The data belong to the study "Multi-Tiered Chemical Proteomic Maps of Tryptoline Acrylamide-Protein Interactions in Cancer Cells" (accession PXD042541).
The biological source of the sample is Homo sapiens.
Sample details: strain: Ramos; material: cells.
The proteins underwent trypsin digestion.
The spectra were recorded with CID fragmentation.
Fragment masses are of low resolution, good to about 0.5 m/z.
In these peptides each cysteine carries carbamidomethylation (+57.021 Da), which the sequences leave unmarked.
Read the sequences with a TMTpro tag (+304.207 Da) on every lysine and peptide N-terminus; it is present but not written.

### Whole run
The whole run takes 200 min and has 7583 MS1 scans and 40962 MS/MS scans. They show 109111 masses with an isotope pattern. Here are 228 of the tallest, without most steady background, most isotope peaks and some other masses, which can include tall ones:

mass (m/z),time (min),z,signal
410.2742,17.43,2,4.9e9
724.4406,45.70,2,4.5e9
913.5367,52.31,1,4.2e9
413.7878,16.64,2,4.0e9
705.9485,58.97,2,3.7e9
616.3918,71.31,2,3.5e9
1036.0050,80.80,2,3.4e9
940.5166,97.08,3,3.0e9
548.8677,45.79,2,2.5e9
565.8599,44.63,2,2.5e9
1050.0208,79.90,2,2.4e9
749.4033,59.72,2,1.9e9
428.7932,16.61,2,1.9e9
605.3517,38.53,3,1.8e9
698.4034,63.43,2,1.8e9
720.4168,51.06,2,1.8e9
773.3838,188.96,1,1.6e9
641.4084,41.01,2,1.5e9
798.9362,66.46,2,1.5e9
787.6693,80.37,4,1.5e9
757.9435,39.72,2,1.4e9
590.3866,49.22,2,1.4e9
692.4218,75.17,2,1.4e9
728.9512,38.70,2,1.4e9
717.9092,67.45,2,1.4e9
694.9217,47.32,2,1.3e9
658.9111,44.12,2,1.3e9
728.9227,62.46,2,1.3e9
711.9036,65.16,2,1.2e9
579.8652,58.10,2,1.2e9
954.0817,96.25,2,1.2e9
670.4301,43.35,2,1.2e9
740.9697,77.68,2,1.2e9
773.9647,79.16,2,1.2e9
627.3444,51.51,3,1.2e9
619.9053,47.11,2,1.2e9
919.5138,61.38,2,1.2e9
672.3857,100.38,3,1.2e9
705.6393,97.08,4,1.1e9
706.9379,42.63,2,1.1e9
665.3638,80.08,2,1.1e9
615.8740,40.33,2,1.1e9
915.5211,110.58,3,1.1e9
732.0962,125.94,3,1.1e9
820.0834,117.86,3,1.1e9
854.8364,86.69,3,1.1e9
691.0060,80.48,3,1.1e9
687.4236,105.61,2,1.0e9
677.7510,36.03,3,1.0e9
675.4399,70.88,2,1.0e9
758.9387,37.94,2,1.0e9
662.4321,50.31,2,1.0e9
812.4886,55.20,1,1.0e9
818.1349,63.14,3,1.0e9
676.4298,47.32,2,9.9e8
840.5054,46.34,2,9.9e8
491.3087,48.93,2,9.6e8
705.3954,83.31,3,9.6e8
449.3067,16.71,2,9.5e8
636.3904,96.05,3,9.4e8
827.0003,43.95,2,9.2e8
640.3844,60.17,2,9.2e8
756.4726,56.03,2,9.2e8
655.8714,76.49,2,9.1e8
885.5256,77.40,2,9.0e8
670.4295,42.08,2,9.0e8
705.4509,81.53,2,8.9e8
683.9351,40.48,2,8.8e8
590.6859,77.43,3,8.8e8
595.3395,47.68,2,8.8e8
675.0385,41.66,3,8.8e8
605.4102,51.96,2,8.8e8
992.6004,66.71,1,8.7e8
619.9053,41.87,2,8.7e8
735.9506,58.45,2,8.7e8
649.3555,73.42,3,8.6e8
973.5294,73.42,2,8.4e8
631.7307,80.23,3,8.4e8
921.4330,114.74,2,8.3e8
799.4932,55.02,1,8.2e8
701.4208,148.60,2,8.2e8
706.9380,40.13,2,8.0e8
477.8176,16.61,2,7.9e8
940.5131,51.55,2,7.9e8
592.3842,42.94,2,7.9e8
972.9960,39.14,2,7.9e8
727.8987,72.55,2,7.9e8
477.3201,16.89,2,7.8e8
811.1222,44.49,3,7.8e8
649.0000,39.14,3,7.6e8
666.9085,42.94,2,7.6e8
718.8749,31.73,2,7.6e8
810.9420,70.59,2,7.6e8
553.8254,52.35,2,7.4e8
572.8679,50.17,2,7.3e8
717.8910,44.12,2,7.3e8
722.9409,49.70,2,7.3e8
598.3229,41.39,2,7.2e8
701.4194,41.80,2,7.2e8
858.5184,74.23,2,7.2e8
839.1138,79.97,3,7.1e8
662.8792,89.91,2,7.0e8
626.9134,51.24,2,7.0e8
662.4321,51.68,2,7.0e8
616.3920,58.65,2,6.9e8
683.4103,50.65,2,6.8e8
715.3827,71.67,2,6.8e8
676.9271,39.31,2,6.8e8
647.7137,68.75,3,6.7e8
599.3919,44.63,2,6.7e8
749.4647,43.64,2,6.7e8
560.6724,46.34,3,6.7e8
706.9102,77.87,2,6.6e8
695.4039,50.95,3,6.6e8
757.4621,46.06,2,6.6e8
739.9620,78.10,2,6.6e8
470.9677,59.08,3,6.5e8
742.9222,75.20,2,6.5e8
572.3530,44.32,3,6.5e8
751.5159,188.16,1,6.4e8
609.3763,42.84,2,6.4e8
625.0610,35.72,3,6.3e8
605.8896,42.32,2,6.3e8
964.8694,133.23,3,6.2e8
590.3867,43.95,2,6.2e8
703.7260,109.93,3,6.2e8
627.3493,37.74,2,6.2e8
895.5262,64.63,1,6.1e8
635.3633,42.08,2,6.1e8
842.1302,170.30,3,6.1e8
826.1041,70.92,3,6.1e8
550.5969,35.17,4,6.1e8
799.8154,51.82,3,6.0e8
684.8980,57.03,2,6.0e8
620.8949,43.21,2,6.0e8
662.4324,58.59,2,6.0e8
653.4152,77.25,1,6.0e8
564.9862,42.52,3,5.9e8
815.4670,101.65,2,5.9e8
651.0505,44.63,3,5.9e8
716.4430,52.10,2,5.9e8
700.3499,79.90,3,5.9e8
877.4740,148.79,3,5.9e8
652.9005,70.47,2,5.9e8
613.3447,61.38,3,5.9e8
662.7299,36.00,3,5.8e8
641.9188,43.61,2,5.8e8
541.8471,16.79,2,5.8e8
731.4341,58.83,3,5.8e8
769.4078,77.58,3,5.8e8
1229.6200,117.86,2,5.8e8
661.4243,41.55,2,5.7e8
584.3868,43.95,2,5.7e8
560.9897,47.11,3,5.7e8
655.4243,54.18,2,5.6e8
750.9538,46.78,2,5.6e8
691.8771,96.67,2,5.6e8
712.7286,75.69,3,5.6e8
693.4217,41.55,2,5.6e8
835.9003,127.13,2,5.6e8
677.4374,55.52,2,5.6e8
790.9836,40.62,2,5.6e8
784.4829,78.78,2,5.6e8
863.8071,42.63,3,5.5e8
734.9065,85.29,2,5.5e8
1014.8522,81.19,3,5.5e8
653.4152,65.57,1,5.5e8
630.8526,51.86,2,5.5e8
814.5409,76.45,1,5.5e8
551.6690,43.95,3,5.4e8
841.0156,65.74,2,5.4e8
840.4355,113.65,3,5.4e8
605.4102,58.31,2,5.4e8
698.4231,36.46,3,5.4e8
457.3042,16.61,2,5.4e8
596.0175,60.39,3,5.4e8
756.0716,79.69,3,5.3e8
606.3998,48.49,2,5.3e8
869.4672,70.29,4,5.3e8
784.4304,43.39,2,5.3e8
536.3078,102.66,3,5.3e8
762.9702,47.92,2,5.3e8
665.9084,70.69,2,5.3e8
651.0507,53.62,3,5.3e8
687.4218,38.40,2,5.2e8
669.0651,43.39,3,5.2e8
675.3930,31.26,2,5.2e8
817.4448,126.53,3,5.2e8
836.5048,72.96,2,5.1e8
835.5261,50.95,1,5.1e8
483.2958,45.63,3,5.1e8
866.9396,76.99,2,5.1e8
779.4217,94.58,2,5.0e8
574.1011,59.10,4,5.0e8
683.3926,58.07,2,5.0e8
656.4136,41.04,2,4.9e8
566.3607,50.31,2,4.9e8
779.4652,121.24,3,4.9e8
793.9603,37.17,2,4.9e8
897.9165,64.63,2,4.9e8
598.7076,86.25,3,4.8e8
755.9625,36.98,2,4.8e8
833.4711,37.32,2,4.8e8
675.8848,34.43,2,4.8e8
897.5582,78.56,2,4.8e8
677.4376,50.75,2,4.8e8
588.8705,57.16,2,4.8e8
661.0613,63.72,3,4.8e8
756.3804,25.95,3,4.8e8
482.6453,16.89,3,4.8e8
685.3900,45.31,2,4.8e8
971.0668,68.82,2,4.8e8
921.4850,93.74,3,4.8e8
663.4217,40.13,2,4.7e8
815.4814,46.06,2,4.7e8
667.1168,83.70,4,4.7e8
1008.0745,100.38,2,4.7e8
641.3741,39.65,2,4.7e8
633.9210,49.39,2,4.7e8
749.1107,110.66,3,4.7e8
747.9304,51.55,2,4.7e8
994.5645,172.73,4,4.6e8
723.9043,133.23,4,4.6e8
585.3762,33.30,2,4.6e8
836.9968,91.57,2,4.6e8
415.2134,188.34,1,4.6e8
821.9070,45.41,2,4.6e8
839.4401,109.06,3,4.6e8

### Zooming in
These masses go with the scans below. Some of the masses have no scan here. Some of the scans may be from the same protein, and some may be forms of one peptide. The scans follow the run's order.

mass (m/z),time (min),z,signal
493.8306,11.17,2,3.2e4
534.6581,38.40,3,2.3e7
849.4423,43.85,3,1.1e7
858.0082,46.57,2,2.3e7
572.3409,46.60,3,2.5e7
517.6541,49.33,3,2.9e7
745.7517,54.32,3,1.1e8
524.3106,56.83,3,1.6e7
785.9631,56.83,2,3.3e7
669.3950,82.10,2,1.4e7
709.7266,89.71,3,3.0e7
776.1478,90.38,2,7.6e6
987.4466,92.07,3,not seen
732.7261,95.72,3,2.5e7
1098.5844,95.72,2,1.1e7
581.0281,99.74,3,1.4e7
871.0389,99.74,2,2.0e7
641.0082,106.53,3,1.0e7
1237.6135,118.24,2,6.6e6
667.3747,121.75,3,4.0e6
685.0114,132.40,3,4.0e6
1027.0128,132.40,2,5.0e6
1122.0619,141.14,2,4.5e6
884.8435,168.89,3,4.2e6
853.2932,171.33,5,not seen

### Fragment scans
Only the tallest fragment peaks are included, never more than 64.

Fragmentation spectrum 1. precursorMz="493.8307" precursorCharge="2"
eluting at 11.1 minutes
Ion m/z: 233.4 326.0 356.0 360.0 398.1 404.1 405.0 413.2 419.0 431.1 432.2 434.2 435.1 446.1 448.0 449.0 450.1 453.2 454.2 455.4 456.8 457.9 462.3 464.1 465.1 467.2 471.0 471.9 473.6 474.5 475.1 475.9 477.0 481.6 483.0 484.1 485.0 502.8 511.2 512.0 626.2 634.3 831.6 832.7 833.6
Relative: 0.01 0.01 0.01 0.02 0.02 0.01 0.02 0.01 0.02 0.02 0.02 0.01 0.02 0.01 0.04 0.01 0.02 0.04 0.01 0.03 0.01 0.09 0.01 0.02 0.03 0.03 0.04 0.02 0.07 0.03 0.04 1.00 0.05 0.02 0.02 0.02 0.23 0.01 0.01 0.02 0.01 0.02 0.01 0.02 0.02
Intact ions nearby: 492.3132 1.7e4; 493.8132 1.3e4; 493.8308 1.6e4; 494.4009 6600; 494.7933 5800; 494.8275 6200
Match: no peptide assigned

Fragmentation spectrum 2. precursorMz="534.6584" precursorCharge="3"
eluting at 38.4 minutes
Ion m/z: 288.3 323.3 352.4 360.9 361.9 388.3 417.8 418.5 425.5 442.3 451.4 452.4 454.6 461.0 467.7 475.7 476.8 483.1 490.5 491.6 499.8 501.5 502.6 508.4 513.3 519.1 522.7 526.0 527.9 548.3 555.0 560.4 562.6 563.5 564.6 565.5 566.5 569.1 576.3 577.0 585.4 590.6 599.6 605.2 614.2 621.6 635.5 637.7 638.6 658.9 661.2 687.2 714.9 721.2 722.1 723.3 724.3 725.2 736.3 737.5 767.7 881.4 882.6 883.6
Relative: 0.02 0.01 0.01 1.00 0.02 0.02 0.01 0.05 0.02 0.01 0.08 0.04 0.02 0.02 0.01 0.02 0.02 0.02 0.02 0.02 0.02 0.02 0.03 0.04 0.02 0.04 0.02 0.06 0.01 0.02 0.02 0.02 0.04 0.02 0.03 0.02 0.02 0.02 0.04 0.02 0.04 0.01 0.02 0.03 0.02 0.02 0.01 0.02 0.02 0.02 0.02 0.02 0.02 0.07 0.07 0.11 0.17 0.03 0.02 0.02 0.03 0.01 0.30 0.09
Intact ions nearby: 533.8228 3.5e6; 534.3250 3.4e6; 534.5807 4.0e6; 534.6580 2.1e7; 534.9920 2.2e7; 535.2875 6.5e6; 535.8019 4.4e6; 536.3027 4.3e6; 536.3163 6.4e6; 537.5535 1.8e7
Match: GLYEDIRK (fairly high, 95%)
Matched peaks:
360.9	y3++
418.5	y4++
451.4	y1
483.1	y5++
564.6	y6++
638.6	b3
767.7	b4
882.6	b5
883.6	b5 M+1

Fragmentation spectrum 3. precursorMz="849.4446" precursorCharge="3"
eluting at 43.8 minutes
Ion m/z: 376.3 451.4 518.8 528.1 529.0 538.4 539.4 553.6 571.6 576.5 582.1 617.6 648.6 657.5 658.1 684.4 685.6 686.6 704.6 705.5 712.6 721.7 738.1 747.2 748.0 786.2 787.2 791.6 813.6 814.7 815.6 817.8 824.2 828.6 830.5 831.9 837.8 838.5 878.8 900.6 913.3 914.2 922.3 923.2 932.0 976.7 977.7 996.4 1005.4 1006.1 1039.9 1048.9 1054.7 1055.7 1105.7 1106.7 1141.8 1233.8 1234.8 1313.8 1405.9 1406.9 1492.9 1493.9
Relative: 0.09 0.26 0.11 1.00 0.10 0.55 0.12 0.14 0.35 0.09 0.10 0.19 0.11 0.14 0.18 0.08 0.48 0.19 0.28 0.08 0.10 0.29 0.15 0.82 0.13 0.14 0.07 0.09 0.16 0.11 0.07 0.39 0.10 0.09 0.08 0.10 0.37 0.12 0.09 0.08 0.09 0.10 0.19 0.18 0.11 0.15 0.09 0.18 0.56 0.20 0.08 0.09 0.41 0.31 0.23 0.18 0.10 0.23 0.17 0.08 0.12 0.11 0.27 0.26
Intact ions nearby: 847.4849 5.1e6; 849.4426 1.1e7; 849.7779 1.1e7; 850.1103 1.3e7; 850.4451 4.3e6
Match: ASLQSGQEGAGDSPGSQFSK (high, 99%)
Matched peaks:
376.3	b1
451.4	y1
528.1	y7++
538.4	y2
539.4	y2 M+1
571.6	y8++
576.5	b3
617.6	b10++
648.6	y10-H2O++
657.5	y10++
685.6	y3
704.6	b4
705.5	b4 M+1
712.6	y12-H2O++
721.7	y12++
738.1	b13-H2O++
747.2	b13++
786.2	y13++
791.6	b5
813.6	y4
824.2	b15++
830.5	b6-H2O
878.8	y15++
900.6	y5
922.3	y16++
976.7	b7
977.7	b7 M+1
1005.4	b18++
1048.9	b19++
1054.7	y7
1055.7	y7 M+1
1105.7	b8
1106.7	b8 M+1
1141.8	y8
1233.8	b10
1234.8	b10 M+1
1313.8	y10
1405.9	b12
1406.9	b12 M+1
1492.9	b13
1493.9	b13 M+1

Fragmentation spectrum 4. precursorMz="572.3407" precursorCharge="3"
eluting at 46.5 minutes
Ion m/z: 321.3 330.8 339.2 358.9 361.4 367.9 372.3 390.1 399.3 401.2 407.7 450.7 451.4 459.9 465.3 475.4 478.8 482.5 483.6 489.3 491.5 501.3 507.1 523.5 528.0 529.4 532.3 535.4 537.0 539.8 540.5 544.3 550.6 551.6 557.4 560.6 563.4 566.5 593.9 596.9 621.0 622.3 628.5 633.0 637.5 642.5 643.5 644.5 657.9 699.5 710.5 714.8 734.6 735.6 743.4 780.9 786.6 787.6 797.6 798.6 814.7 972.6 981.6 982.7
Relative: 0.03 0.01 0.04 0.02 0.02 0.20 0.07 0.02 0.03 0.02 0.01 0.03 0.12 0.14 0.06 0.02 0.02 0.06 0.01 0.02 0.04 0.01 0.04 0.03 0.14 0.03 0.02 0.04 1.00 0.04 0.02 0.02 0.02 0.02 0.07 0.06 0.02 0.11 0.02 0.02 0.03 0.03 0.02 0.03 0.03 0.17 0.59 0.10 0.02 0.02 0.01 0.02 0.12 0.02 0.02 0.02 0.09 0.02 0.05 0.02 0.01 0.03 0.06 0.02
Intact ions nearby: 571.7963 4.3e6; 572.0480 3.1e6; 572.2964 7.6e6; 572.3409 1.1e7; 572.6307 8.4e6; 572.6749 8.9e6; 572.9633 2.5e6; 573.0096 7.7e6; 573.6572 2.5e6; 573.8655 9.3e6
Match: GLPAPGPSPADK (high, 99%)
Matched peaks:
367.9	y4++
399.3	b6++
451.4	y1
459.9	y6++
475.4	b2
491.5	b8++
528.0	y8-H2O++
537.0	y8++
566.5	y2
621.0	y10++
633.0	b11++
637.5	y3
643.5	b4
644.5	b4 M+1
734.6	y4
735.6	y4 M+1
797.6	b6
798.6	b6 M+1
981.6	b8
982.7	b8 M+1

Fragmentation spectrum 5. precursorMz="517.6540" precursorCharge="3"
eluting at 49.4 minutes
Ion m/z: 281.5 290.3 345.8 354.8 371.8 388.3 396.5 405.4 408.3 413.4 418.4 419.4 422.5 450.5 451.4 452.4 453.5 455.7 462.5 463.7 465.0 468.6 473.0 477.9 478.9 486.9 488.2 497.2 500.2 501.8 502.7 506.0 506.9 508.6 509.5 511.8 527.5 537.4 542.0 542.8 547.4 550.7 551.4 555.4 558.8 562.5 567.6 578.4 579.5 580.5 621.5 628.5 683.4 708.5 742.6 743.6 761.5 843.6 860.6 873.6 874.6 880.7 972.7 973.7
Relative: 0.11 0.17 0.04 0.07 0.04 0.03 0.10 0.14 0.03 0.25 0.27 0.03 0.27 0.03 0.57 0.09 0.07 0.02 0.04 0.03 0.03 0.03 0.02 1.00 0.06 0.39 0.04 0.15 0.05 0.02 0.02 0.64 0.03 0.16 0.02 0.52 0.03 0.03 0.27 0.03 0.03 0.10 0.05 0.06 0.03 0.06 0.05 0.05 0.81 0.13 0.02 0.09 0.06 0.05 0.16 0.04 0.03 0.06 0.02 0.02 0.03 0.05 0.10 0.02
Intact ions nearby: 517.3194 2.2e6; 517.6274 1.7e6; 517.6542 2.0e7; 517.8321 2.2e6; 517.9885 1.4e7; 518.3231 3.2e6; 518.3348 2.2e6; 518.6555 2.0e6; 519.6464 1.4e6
Match: IPLNTEQK (high, 99%)
Matched peaks:
290.3	y2++
396.5	y4-H2O++
405.4	y4++
413.4	b5-H2O++
418.4	b1
419.4	b1 M+1
422.5	b5++
451.4	y1
452.4	y1 M+1
462.5	y5++
477.9	b6-H2O++
486.9	b6++
511.8	prec-H2O+++
542.0	b7-H2O++
550.7	b7++
579.5	y2
580.5	y2 M+1
628.5	b3
708.5	y3
742.6	b4
743.6	b4 M+1
843.6	b5
972.7	b6
973.7	b6 M+1

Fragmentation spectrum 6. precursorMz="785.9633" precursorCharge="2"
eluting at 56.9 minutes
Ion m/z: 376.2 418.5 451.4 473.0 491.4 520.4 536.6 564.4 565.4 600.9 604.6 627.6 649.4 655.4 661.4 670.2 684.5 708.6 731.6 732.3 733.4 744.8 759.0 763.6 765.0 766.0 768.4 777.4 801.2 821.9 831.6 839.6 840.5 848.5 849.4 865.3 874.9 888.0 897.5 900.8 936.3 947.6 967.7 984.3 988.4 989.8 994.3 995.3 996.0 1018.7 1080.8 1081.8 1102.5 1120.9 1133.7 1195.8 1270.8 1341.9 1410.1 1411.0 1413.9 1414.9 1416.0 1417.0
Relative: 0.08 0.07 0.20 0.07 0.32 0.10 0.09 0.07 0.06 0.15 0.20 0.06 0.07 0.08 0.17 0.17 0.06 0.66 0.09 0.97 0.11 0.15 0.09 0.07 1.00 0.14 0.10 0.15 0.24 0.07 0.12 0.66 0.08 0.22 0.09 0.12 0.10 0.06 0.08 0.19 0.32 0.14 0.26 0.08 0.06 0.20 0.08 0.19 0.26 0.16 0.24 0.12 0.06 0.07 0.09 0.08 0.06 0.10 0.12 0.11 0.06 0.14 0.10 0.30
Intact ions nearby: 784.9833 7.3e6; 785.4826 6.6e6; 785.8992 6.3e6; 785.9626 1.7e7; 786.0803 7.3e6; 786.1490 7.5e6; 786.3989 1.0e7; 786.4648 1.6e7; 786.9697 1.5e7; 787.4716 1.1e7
Match: ADIGAPSGFK (high, 99%)
Matched peaks:
376.2	b1
451.4	y1
491.4	b2
604.6	b3
655.4	y3
661.4	b4
732.3	b5
733.4	b5 M+1
777.4	prec-H2O++
839.6	y5
840.5	y5 M+1
967.7	y7
1080.8	y8
1081.8	y8 M+1
1120.9	b9
1195.8	y9

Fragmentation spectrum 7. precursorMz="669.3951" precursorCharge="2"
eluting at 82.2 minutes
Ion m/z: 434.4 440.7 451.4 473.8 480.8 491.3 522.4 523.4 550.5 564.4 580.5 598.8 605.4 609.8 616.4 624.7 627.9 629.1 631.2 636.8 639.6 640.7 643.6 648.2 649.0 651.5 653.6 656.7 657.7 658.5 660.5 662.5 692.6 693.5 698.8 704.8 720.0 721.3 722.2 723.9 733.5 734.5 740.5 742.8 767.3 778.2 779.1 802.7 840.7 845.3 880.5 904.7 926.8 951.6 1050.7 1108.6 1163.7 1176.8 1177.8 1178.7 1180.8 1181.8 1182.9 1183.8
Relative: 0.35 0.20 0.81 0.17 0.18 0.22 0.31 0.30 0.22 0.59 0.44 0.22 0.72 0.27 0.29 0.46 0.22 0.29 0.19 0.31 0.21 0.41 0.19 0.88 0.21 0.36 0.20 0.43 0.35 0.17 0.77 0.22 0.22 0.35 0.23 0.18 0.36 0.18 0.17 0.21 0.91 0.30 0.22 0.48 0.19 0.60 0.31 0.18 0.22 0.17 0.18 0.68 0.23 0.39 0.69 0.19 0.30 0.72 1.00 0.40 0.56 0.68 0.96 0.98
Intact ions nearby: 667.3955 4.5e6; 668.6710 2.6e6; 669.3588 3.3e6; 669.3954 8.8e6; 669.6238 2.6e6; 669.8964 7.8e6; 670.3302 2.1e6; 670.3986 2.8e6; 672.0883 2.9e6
Match: EGLEFAVIR (high, 99%)
Matched peaks:
434.4	b1
491.3	b2
605.4	y5
660.5	prec-H2O++
733.5	b4
734.5	y6
880.5	b5
904.7	y8
951.6	b6
1050.7	b7
1163.7	b8

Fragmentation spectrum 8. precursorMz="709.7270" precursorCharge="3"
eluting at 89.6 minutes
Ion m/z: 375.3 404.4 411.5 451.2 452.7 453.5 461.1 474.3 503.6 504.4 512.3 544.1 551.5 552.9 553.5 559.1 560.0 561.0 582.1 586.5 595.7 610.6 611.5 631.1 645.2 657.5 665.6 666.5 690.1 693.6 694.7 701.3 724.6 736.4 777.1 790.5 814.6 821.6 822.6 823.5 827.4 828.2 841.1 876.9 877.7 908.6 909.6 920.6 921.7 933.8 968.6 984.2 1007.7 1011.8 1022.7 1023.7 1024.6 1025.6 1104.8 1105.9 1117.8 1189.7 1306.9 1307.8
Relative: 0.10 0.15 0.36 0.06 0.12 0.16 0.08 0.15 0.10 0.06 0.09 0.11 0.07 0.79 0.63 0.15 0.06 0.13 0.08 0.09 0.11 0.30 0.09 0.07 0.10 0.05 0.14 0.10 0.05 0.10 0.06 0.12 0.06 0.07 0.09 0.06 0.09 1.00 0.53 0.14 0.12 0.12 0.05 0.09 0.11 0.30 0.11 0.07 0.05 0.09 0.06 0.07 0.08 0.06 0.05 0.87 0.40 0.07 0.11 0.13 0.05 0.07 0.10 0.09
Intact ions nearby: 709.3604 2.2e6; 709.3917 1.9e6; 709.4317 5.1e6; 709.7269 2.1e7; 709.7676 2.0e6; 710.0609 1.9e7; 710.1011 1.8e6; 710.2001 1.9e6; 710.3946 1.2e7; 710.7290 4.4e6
Match: VFNAGDDPSVPLHVLSR (high, 99%)
Matched peaks:
375.3	y3
404.4	b1
411.5	y7++
461.1	y8++
474.3	y4
512.3	b7++
544.1	y10-H2O++
551.5	b2
552.9	y10++
561.0	b8++
610.6	y11++
611.5	y5
645.2	b10-H2O++
665.6	b3
693.6	b11-H2O++
724.6	y6
821.6	y7
822.6	y7 M+1
876.9	b14++
908.6	b6
909.6	b6 M+1
920.6	y8
921.7	y8 M+1
933.8	b15++
1007.7	y9
1023.7	b7
1024.6	b7 M+1
1104.8	y10
1189.7	b9-H2O
1306.9	b10
1307.8	b10 M+1

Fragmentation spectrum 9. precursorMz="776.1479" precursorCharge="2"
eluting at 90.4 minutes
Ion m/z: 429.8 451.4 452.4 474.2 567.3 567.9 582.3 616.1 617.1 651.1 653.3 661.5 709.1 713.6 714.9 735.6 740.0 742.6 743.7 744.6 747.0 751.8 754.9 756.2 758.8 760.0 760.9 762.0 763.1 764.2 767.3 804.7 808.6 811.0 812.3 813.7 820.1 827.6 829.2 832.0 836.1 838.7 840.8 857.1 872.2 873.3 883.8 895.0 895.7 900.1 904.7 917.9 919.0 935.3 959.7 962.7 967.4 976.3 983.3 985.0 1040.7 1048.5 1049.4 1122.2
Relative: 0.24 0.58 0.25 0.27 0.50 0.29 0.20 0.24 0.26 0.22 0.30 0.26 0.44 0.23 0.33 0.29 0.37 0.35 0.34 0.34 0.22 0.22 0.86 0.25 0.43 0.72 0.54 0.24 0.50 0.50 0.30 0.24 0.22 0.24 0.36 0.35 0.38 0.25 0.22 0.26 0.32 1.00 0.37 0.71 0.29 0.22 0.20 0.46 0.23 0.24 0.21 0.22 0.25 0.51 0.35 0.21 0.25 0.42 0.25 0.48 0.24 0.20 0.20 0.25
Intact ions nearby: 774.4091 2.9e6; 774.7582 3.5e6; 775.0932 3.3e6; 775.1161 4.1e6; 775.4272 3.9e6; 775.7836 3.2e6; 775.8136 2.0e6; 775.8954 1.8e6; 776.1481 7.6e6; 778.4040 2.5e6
Match: unassigned

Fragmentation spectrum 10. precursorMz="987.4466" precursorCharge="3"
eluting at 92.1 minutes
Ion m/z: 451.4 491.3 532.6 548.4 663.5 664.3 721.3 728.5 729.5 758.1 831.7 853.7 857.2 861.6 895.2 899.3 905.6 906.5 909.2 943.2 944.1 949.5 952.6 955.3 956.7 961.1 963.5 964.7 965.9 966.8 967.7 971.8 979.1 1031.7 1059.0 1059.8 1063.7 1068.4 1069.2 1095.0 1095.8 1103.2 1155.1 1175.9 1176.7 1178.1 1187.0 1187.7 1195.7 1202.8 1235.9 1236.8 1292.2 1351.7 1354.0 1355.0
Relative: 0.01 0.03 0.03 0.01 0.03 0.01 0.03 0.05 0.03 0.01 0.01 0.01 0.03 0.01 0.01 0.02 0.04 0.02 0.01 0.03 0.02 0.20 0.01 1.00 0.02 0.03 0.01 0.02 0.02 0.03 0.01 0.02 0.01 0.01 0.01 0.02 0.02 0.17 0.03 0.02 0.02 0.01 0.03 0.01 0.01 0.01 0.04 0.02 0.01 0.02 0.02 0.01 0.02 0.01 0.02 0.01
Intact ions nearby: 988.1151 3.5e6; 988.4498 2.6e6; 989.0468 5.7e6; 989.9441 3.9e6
Match: WPAS(ph)PGSHSNDDFDNWSTFRPR (low, 45%); WPASPGS(ph)HSNDDFDNWSTFRPR (very low, 10%); WPASPGSHS(ph)NDDFDNWSTFRPR (very low, 5%)
Matched peaks for the first candidate:
491.3	b1
532.6	y8++
663.5	y10++
721.3	y11++
728.5	b4-H3PO4
729.5	b4-H3PO4 M+1
905.6	b5-H2O
906.5	b5-H2O M+1
949.5	y7
1068.4	y18++

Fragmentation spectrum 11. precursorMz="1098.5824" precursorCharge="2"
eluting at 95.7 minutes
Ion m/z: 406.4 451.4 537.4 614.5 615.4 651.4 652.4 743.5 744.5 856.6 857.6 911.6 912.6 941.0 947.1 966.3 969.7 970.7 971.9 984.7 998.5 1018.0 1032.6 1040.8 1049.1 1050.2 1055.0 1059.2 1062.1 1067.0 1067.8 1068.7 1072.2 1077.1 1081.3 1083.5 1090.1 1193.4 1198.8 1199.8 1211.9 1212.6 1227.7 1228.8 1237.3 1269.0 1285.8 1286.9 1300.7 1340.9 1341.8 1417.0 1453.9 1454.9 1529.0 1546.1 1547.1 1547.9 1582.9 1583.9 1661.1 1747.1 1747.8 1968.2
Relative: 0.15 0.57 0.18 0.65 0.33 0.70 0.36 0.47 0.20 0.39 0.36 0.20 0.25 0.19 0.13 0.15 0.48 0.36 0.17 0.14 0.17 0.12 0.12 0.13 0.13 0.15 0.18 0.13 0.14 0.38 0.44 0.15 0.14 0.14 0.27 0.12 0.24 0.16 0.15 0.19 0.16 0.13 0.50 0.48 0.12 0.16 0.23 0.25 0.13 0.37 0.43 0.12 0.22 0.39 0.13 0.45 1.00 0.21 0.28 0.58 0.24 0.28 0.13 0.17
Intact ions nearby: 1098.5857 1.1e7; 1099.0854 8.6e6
Match: TMNPYSNDILEYK (high, 99%)
Matched peaks:
406.4	b1
451.4	y1
537.4	b2
614.5	y2
615.4	y2 M+1
651.4	b3
652.4	b3 M+1
743.5	y3
744.5	y3 M+1
856.6	y4
911.6	b5
969.7	y5
970.7	y5 M+1
998.5	b6
1198.8	y7
1227.7	b8
1228.8	b8 M+1
1285.8	y8
1340.9	b9
1453.9	b10
1529.0	y10-NH3
1546.1	y10
1582.9	b11

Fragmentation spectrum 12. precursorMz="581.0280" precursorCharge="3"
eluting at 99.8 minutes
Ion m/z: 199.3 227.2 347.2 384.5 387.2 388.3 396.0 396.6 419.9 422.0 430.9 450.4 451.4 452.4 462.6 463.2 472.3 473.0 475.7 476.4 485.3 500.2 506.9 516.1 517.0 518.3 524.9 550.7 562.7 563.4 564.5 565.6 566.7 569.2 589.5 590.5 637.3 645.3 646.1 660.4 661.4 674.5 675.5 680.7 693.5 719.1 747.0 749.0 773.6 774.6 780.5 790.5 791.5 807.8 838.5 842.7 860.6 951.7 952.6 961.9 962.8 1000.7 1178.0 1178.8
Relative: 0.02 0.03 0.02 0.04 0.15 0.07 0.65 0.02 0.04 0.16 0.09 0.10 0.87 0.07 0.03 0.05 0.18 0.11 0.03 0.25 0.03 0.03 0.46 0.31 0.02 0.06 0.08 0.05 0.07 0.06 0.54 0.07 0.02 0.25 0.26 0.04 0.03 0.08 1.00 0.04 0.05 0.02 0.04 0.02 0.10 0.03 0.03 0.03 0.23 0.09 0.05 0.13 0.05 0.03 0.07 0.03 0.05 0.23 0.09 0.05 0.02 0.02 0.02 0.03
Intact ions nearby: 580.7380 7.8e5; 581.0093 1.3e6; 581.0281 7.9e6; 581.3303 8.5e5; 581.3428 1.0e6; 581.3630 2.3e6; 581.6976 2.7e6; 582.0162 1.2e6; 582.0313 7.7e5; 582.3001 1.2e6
Match: ELLISTSELK (high, 99%)
Matched peaks:
347.2	y3++
387.2	b4++
422.0	b5-H2O++
430.9	b5++
451.4	y1
452.4	y1 M+1
472.3	b6-H2O++
516.1	b7-H2O++
524.9	b7++
564.5	y2
565.6	y2 M+1
646.1	b9++
660.4	b3
675.5	y3-H2O
693.5	y3
773.6	b4
774.6	b4 M+1
780.5	y4
842.7	b5-H2O
860.6	b5
951.7	y6-NH3
952.6	y6-NH3 M+1

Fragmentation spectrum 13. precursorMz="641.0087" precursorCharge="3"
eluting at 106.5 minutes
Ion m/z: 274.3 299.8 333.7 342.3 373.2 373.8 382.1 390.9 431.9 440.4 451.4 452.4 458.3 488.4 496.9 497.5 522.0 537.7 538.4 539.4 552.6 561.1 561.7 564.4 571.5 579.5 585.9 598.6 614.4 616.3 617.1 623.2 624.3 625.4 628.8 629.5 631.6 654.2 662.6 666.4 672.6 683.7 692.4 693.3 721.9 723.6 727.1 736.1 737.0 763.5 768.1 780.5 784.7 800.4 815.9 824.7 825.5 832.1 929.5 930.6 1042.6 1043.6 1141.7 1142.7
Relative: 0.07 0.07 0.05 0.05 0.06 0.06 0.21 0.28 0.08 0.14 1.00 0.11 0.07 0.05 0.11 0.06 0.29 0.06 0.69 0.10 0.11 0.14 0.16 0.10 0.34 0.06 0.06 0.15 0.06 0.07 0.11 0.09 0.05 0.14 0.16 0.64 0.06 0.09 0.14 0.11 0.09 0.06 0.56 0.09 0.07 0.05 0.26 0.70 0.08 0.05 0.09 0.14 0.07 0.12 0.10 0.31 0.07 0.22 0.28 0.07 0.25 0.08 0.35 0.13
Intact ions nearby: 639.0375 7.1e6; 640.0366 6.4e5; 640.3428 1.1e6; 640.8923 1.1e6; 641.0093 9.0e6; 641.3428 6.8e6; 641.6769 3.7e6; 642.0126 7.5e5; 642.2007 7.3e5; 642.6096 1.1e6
Match: DMNDYPPVFSK (low, 45%)
Matched peaks:
390.9	b4++
451.4	y1
452.4	y1 M+1
538.4	y2
539.4	y2 M+1
571.5	y7++
628.8	y8++
692.4	b9++
727.1	b10-H2O++
736.1	b10++
763.5	b4-NH3
780.5	b4
784.7	y4
1141.7	y7
1142.7	y7 M+1

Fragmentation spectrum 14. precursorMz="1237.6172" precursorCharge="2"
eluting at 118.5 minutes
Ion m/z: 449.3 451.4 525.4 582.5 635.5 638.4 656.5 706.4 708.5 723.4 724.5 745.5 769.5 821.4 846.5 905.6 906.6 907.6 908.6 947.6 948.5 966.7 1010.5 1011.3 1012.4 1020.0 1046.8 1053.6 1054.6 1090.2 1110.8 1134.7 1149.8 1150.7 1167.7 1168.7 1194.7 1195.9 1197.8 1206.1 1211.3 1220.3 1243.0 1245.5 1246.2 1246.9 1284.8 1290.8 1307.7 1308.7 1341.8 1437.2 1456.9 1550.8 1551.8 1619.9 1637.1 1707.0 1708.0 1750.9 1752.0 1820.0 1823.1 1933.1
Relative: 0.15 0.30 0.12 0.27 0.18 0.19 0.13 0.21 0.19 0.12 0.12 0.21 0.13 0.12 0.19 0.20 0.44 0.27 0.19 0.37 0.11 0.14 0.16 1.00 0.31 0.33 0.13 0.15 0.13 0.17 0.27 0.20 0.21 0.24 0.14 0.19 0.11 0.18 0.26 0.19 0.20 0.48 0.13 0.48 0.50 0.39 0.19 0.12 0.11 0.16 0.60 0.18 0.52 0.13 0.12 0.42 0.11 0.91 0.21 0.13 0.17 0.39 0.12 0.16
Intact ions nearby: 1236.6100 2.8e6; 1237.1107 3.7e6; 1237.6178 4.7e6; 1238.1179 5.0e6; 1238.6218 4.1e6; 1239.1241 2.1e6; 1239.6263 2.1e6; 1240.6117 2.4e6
Match: unknown

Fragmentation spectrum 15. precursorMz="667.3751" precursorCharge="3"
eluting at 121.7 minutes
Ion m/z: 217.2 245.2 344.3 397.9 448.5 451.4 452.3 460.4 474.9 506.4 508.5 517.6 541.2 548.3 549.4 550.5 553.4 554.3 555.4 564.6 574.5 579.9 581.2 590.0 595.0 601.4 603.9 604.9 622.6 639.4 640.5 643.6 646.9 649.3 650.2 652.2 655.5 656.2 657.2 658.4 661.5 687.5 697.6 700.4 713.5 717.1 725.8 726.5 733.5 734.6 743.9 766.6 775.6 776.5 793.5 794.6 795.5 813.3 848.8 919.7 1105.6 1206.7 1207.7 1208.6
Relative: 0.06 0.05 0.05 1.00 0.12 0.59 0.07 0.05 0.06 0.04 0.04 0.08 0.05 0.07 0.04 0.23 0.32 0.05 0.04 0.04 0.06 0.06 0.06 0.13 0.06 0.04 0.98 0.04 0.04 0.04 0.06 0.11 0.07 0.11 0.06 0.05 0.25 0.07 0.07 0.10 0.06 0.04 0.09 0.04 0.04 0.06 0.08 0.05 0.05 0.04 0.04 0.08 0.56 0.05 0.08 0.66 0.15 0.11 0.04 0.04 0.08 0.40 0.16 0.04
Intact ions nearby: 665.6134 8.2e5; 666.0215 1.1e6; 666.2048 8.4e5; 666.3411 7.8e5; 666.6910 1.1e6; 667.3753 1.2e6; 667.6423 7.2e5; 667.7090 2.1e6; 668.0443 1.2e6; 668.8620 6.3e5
Match: ELADWDATPFVK (high, 99%)
Matched peaks:
397.9	y4++
448.5	y5++
451.4	y1
452.3	y1 M+1
550.5	y2
553.4	b7++
603.9	b8++
643.6	b9-H2O++
697.6	y3
725.8	b10++
733.5	b4
766.6	b11-H2O++
775.6	b11++
794.6	y4
795.5	y4 M+1
919.7	b5
1105.6	b7
1206.7	b8
1207.7	b8 M+1

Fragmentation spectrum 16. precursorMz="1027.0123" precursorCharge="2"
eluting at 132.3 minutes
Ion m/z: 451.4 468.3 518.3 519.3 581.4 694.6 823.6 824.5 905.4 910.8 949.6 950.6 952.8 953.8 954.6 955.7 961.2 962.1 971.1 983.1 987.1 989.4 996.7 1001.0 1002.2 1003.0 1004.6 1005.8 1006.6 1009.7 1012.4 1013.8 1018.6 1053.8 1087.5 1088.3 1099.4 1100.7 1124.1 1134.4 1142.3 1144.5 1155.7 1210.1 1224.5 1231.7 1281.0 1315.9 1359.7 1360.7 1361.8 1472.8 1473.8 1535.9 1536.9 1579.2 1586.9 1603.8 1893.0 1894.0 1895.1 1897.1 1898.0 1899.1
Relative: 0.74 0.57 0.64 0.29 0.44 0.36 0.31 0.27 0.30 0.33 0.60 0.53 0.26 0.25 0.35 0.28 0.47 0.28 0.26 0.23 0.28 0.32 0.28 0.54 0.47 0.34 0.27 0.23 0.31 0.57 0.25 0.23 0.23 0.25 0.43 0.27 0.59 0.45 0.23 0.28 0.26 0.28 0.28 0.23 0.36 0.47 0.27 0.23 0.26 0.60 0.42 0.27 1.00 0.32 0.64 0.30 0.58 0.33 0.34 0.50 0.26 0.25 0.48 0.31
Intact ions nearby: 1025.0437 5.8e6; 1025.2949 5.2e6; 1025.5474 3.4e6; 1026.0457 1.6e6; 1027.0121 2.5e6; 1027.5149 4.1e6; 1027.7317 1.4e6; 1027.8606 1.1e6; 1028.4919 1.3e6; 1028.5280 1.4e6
Match: YILEMYCEEPFVR (fairly high, 90%)
Matched peaks:
468.3	b1
518.3	y4
519.3	y4 M+1
581.4	b2
694.6	b3
823.6	b4
954.6	b5
955.7	b5 M+1
1099.4	y8
1359.7	y10
1472.8	y11

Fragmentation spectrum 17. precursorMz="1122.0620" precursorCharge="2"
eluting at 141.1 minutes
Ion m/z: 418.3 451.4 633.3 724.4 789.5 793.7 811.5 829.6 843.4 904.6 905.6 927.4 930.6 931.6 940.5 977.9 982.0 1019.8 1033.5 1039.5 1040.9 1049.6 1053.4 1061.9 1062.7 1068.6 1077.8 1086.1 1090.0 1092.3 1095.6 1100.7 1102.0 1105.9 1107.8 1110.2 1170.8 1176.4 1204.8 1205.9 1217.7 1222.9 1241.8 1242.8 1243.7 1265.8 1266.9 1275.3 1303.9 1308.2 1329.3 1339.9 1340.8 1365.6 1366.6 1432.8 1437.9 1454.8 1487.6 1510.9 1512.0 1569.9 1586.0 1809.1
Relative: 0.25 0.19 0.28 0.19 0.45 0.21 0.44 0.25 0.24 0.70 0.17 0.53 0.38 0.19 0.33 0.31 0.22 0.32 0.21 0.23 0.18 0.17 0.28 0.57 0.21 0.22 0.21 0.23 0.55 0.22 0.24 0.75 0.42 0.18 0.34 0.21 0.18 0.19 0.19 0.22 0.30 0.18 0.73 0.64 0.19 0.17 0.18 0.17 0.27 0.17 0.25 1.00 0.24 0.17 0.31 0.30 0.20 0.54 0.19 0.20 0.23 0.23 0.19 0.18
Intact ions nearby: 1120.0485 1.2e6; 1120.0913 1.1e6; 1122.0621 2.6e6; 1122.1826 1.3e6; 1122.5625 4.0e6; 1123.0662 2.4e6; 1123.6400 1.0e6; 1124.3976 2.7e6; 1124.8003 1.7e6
Match: LQQDDNWVESYLSWR (high, 99%)
Matched peaks:
418.3	b1
724.4	y5
789.5	b4
811.5	y6
904.6	b5
905.6	b5 M+1
940.5	y7
1039.5	y8
1303.9	b8
1339.9	y10
1340.8	y10 M+1
1432.8	b9
1454.8	y11
1569.9	y12

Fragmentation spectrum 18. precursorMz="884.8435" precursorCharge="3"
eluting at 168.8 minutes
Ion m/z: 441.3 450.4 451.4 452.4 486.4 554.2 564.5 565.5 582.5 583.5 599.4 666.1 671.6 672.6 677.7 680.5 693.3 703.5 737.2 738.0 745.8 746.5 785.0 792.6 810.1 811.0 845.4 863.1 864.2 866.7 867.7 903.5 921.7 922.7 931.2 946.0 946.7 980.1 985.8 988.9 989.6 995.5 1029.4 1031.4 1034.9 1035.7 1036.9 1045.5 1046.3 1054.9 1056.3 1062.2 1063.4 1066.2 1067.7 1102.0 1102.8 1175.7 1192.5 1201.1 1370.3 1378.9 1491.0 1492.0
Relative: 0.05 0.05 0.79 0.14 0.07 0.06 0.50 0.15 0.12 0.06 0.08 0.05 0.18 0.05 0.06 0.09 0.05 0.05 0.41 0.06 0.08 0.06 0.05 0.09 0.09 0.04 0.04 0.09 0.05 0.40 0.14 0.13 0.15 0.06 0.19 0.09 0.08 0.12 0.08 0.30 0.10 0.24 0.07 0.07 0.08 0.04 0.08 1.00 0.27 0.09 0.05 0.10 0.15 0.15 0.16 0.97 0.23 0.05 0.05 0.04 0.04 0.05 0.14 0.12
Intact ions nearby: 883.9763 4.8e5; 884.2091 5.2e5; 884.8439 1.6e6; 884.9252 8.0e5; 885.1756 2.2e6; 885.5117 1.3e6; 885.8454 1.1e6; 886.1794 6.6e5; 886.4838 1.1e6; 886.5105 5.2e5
Match: MAPVITEETTLQLEDIIK (high, 99%)
Matched peaks:
451.4	y1
452.4	y1 M+1
564.5	y2
565.5	y2 M+1
677.7	y3
703.5	b4
737.2	b11-H2O++
792.6	y4
810.1	b12++
866.7	b13++
903.5	y5-H2O
921.7	y5
922.7	y5 M+1
931.2	b14++
988.9	b15++
1034.9	y6
1035.7	y6 M+1
1045.5	b16++
1102.0	b17++
1175.7	b8
1491.0	b11
1492.0	b11 M+1

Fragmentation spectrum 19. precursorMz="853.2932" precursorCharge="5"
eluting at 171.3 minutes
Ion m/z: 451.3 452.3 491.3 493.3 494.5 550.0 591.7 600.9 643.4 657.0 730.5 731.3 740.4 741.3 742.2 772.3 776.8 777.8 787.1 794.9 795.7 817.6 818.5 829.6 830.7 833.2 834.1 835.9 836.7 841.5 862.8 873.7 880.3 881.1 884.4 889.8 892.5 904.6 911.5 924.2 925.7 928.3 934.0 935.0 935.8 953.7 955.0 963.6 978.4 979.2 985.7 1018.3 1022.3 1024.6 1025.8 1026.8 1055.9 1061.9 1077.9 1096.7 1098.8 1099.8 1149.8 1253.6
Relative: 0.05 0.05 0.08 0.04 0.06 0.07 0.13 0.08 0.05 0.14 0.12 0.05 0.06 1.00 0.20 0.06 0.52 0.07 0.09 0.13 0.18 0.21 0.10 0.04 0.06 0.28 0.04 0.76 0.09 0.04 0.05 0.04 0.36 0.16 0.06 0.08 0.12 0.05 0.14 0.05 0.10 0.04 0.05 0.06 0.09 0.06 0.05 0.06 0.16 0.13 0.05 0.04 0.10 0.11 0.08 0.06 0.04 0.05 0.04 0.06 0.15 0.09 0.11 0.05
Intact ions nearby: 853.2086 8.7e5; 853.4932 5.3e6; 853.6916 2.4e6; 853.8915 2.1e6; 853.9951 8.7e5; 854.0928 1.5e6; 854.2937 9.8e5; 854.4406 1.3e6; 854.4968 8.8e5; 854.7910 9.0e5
Match: VVSNLPAITMEEVAPVSVSDAALLAPEEIKEK (high, 99%)
Matched peaks:
451.3	y1
730.5	b11++
741.3	y7++
776.8	y8++
817.6	b5
818.5	b5 M+1
833.2	y9++
835.9	y18+++
880.3	b14++
892.5	y20+++
978.4	y22+++ or b16++
985.7	b7
1098.8	b8
1099.8	b8 M+1

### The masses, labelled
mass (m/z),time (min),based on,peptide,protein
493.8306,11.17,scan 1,not assigned,-
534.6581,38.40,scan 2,GLYEDIRK,PDSS1
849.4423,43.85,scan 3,ASLQSGQEGAGDSPGSQFSK,FOXO1
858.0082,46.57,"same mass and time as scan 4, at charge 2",GLPAPGPSPADK,WAS
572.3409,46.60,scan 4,GLPAPGPSPADK,WAS
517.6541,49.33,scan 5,IPLNTEQK,NUP85
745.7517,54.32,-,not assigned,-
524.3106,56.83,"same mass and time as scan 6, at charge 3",ADIGAPSGFK,WAS
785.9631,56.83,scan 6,ADIGAPSGFK,WAS
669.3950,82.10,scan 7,EGLEFAVIR,PUS1
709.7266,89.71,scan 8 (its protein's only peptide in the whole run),VFNAGDDPSVPLHVLSR,PPP1R3D (rests on one peptide)
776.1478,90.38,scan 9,not assigned,-
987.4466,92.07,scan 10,WPAS(ph)PGSHSNDDFDNWSTFRPR (only a guess),"FOXO1, if the peptide is right"
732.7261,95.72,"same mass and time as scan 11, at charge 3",TMNPYSNDILEYK,CEP41
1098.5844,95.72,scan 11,TMNPYSNDILEYK,CEP41
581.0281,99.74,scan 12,ELLISTSELK,PDSS1
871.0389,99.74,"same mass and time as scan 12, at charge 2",ELLISTSELK,PDSS1
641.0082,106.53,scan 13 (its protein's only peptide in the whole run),DMNDYPPVFSK (only a guess),"PCDH15, if the peptide is right (rests on one peptide)"
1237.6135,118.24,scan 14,not assigned,-
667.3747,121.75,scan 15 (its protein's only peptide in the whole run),ELADWDATPFVK,KIAA1586 (rests on one peptide)
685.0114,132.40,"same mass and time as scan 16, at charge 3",YILEMYCEEPFVR,PUS1
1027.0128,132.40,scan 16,YILEMYCEEPFVR,PUS1
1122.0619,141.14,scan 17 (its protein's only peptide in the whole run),LQQDDNWVESYLSWR,MOSPD2 (rests on one peptide)
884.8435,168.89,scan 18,MAPVITEETTLQLEDIIK,MPHOSPH10
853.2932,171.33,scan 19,VVSNLPAITMEEVAPVSVSDAALLAPEEIKEK,MPHOSPH10

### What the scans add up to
- Scans 2 and 12: 2 peptides of All trans-polyprenyl-diphosphate synthase PDSS1 (PDSS1, Q5T2R2). These scans cover residues 105-122 of its 415 residues.
- Scans 4 and 6: 2 peptides of Actin nucleation-promoting factor WAS (WAS, P42768). These scans cover residues 214-225 and 236-245 of its 502 residues.
- Scans 7 and 16: 2 peptides of Pseudouridylate synthase 1 homolog (PUS1, Q9Y606). These scans cover residues 262-283 of its 427 residues.
- Scans 18 and 19: 2 peptides of U3 small nucleolar ribonucleoprotein protein MPP10 (MPHOSPH10, O00566). These scans cover residues 413-430 and 526-557 of its 681 residues.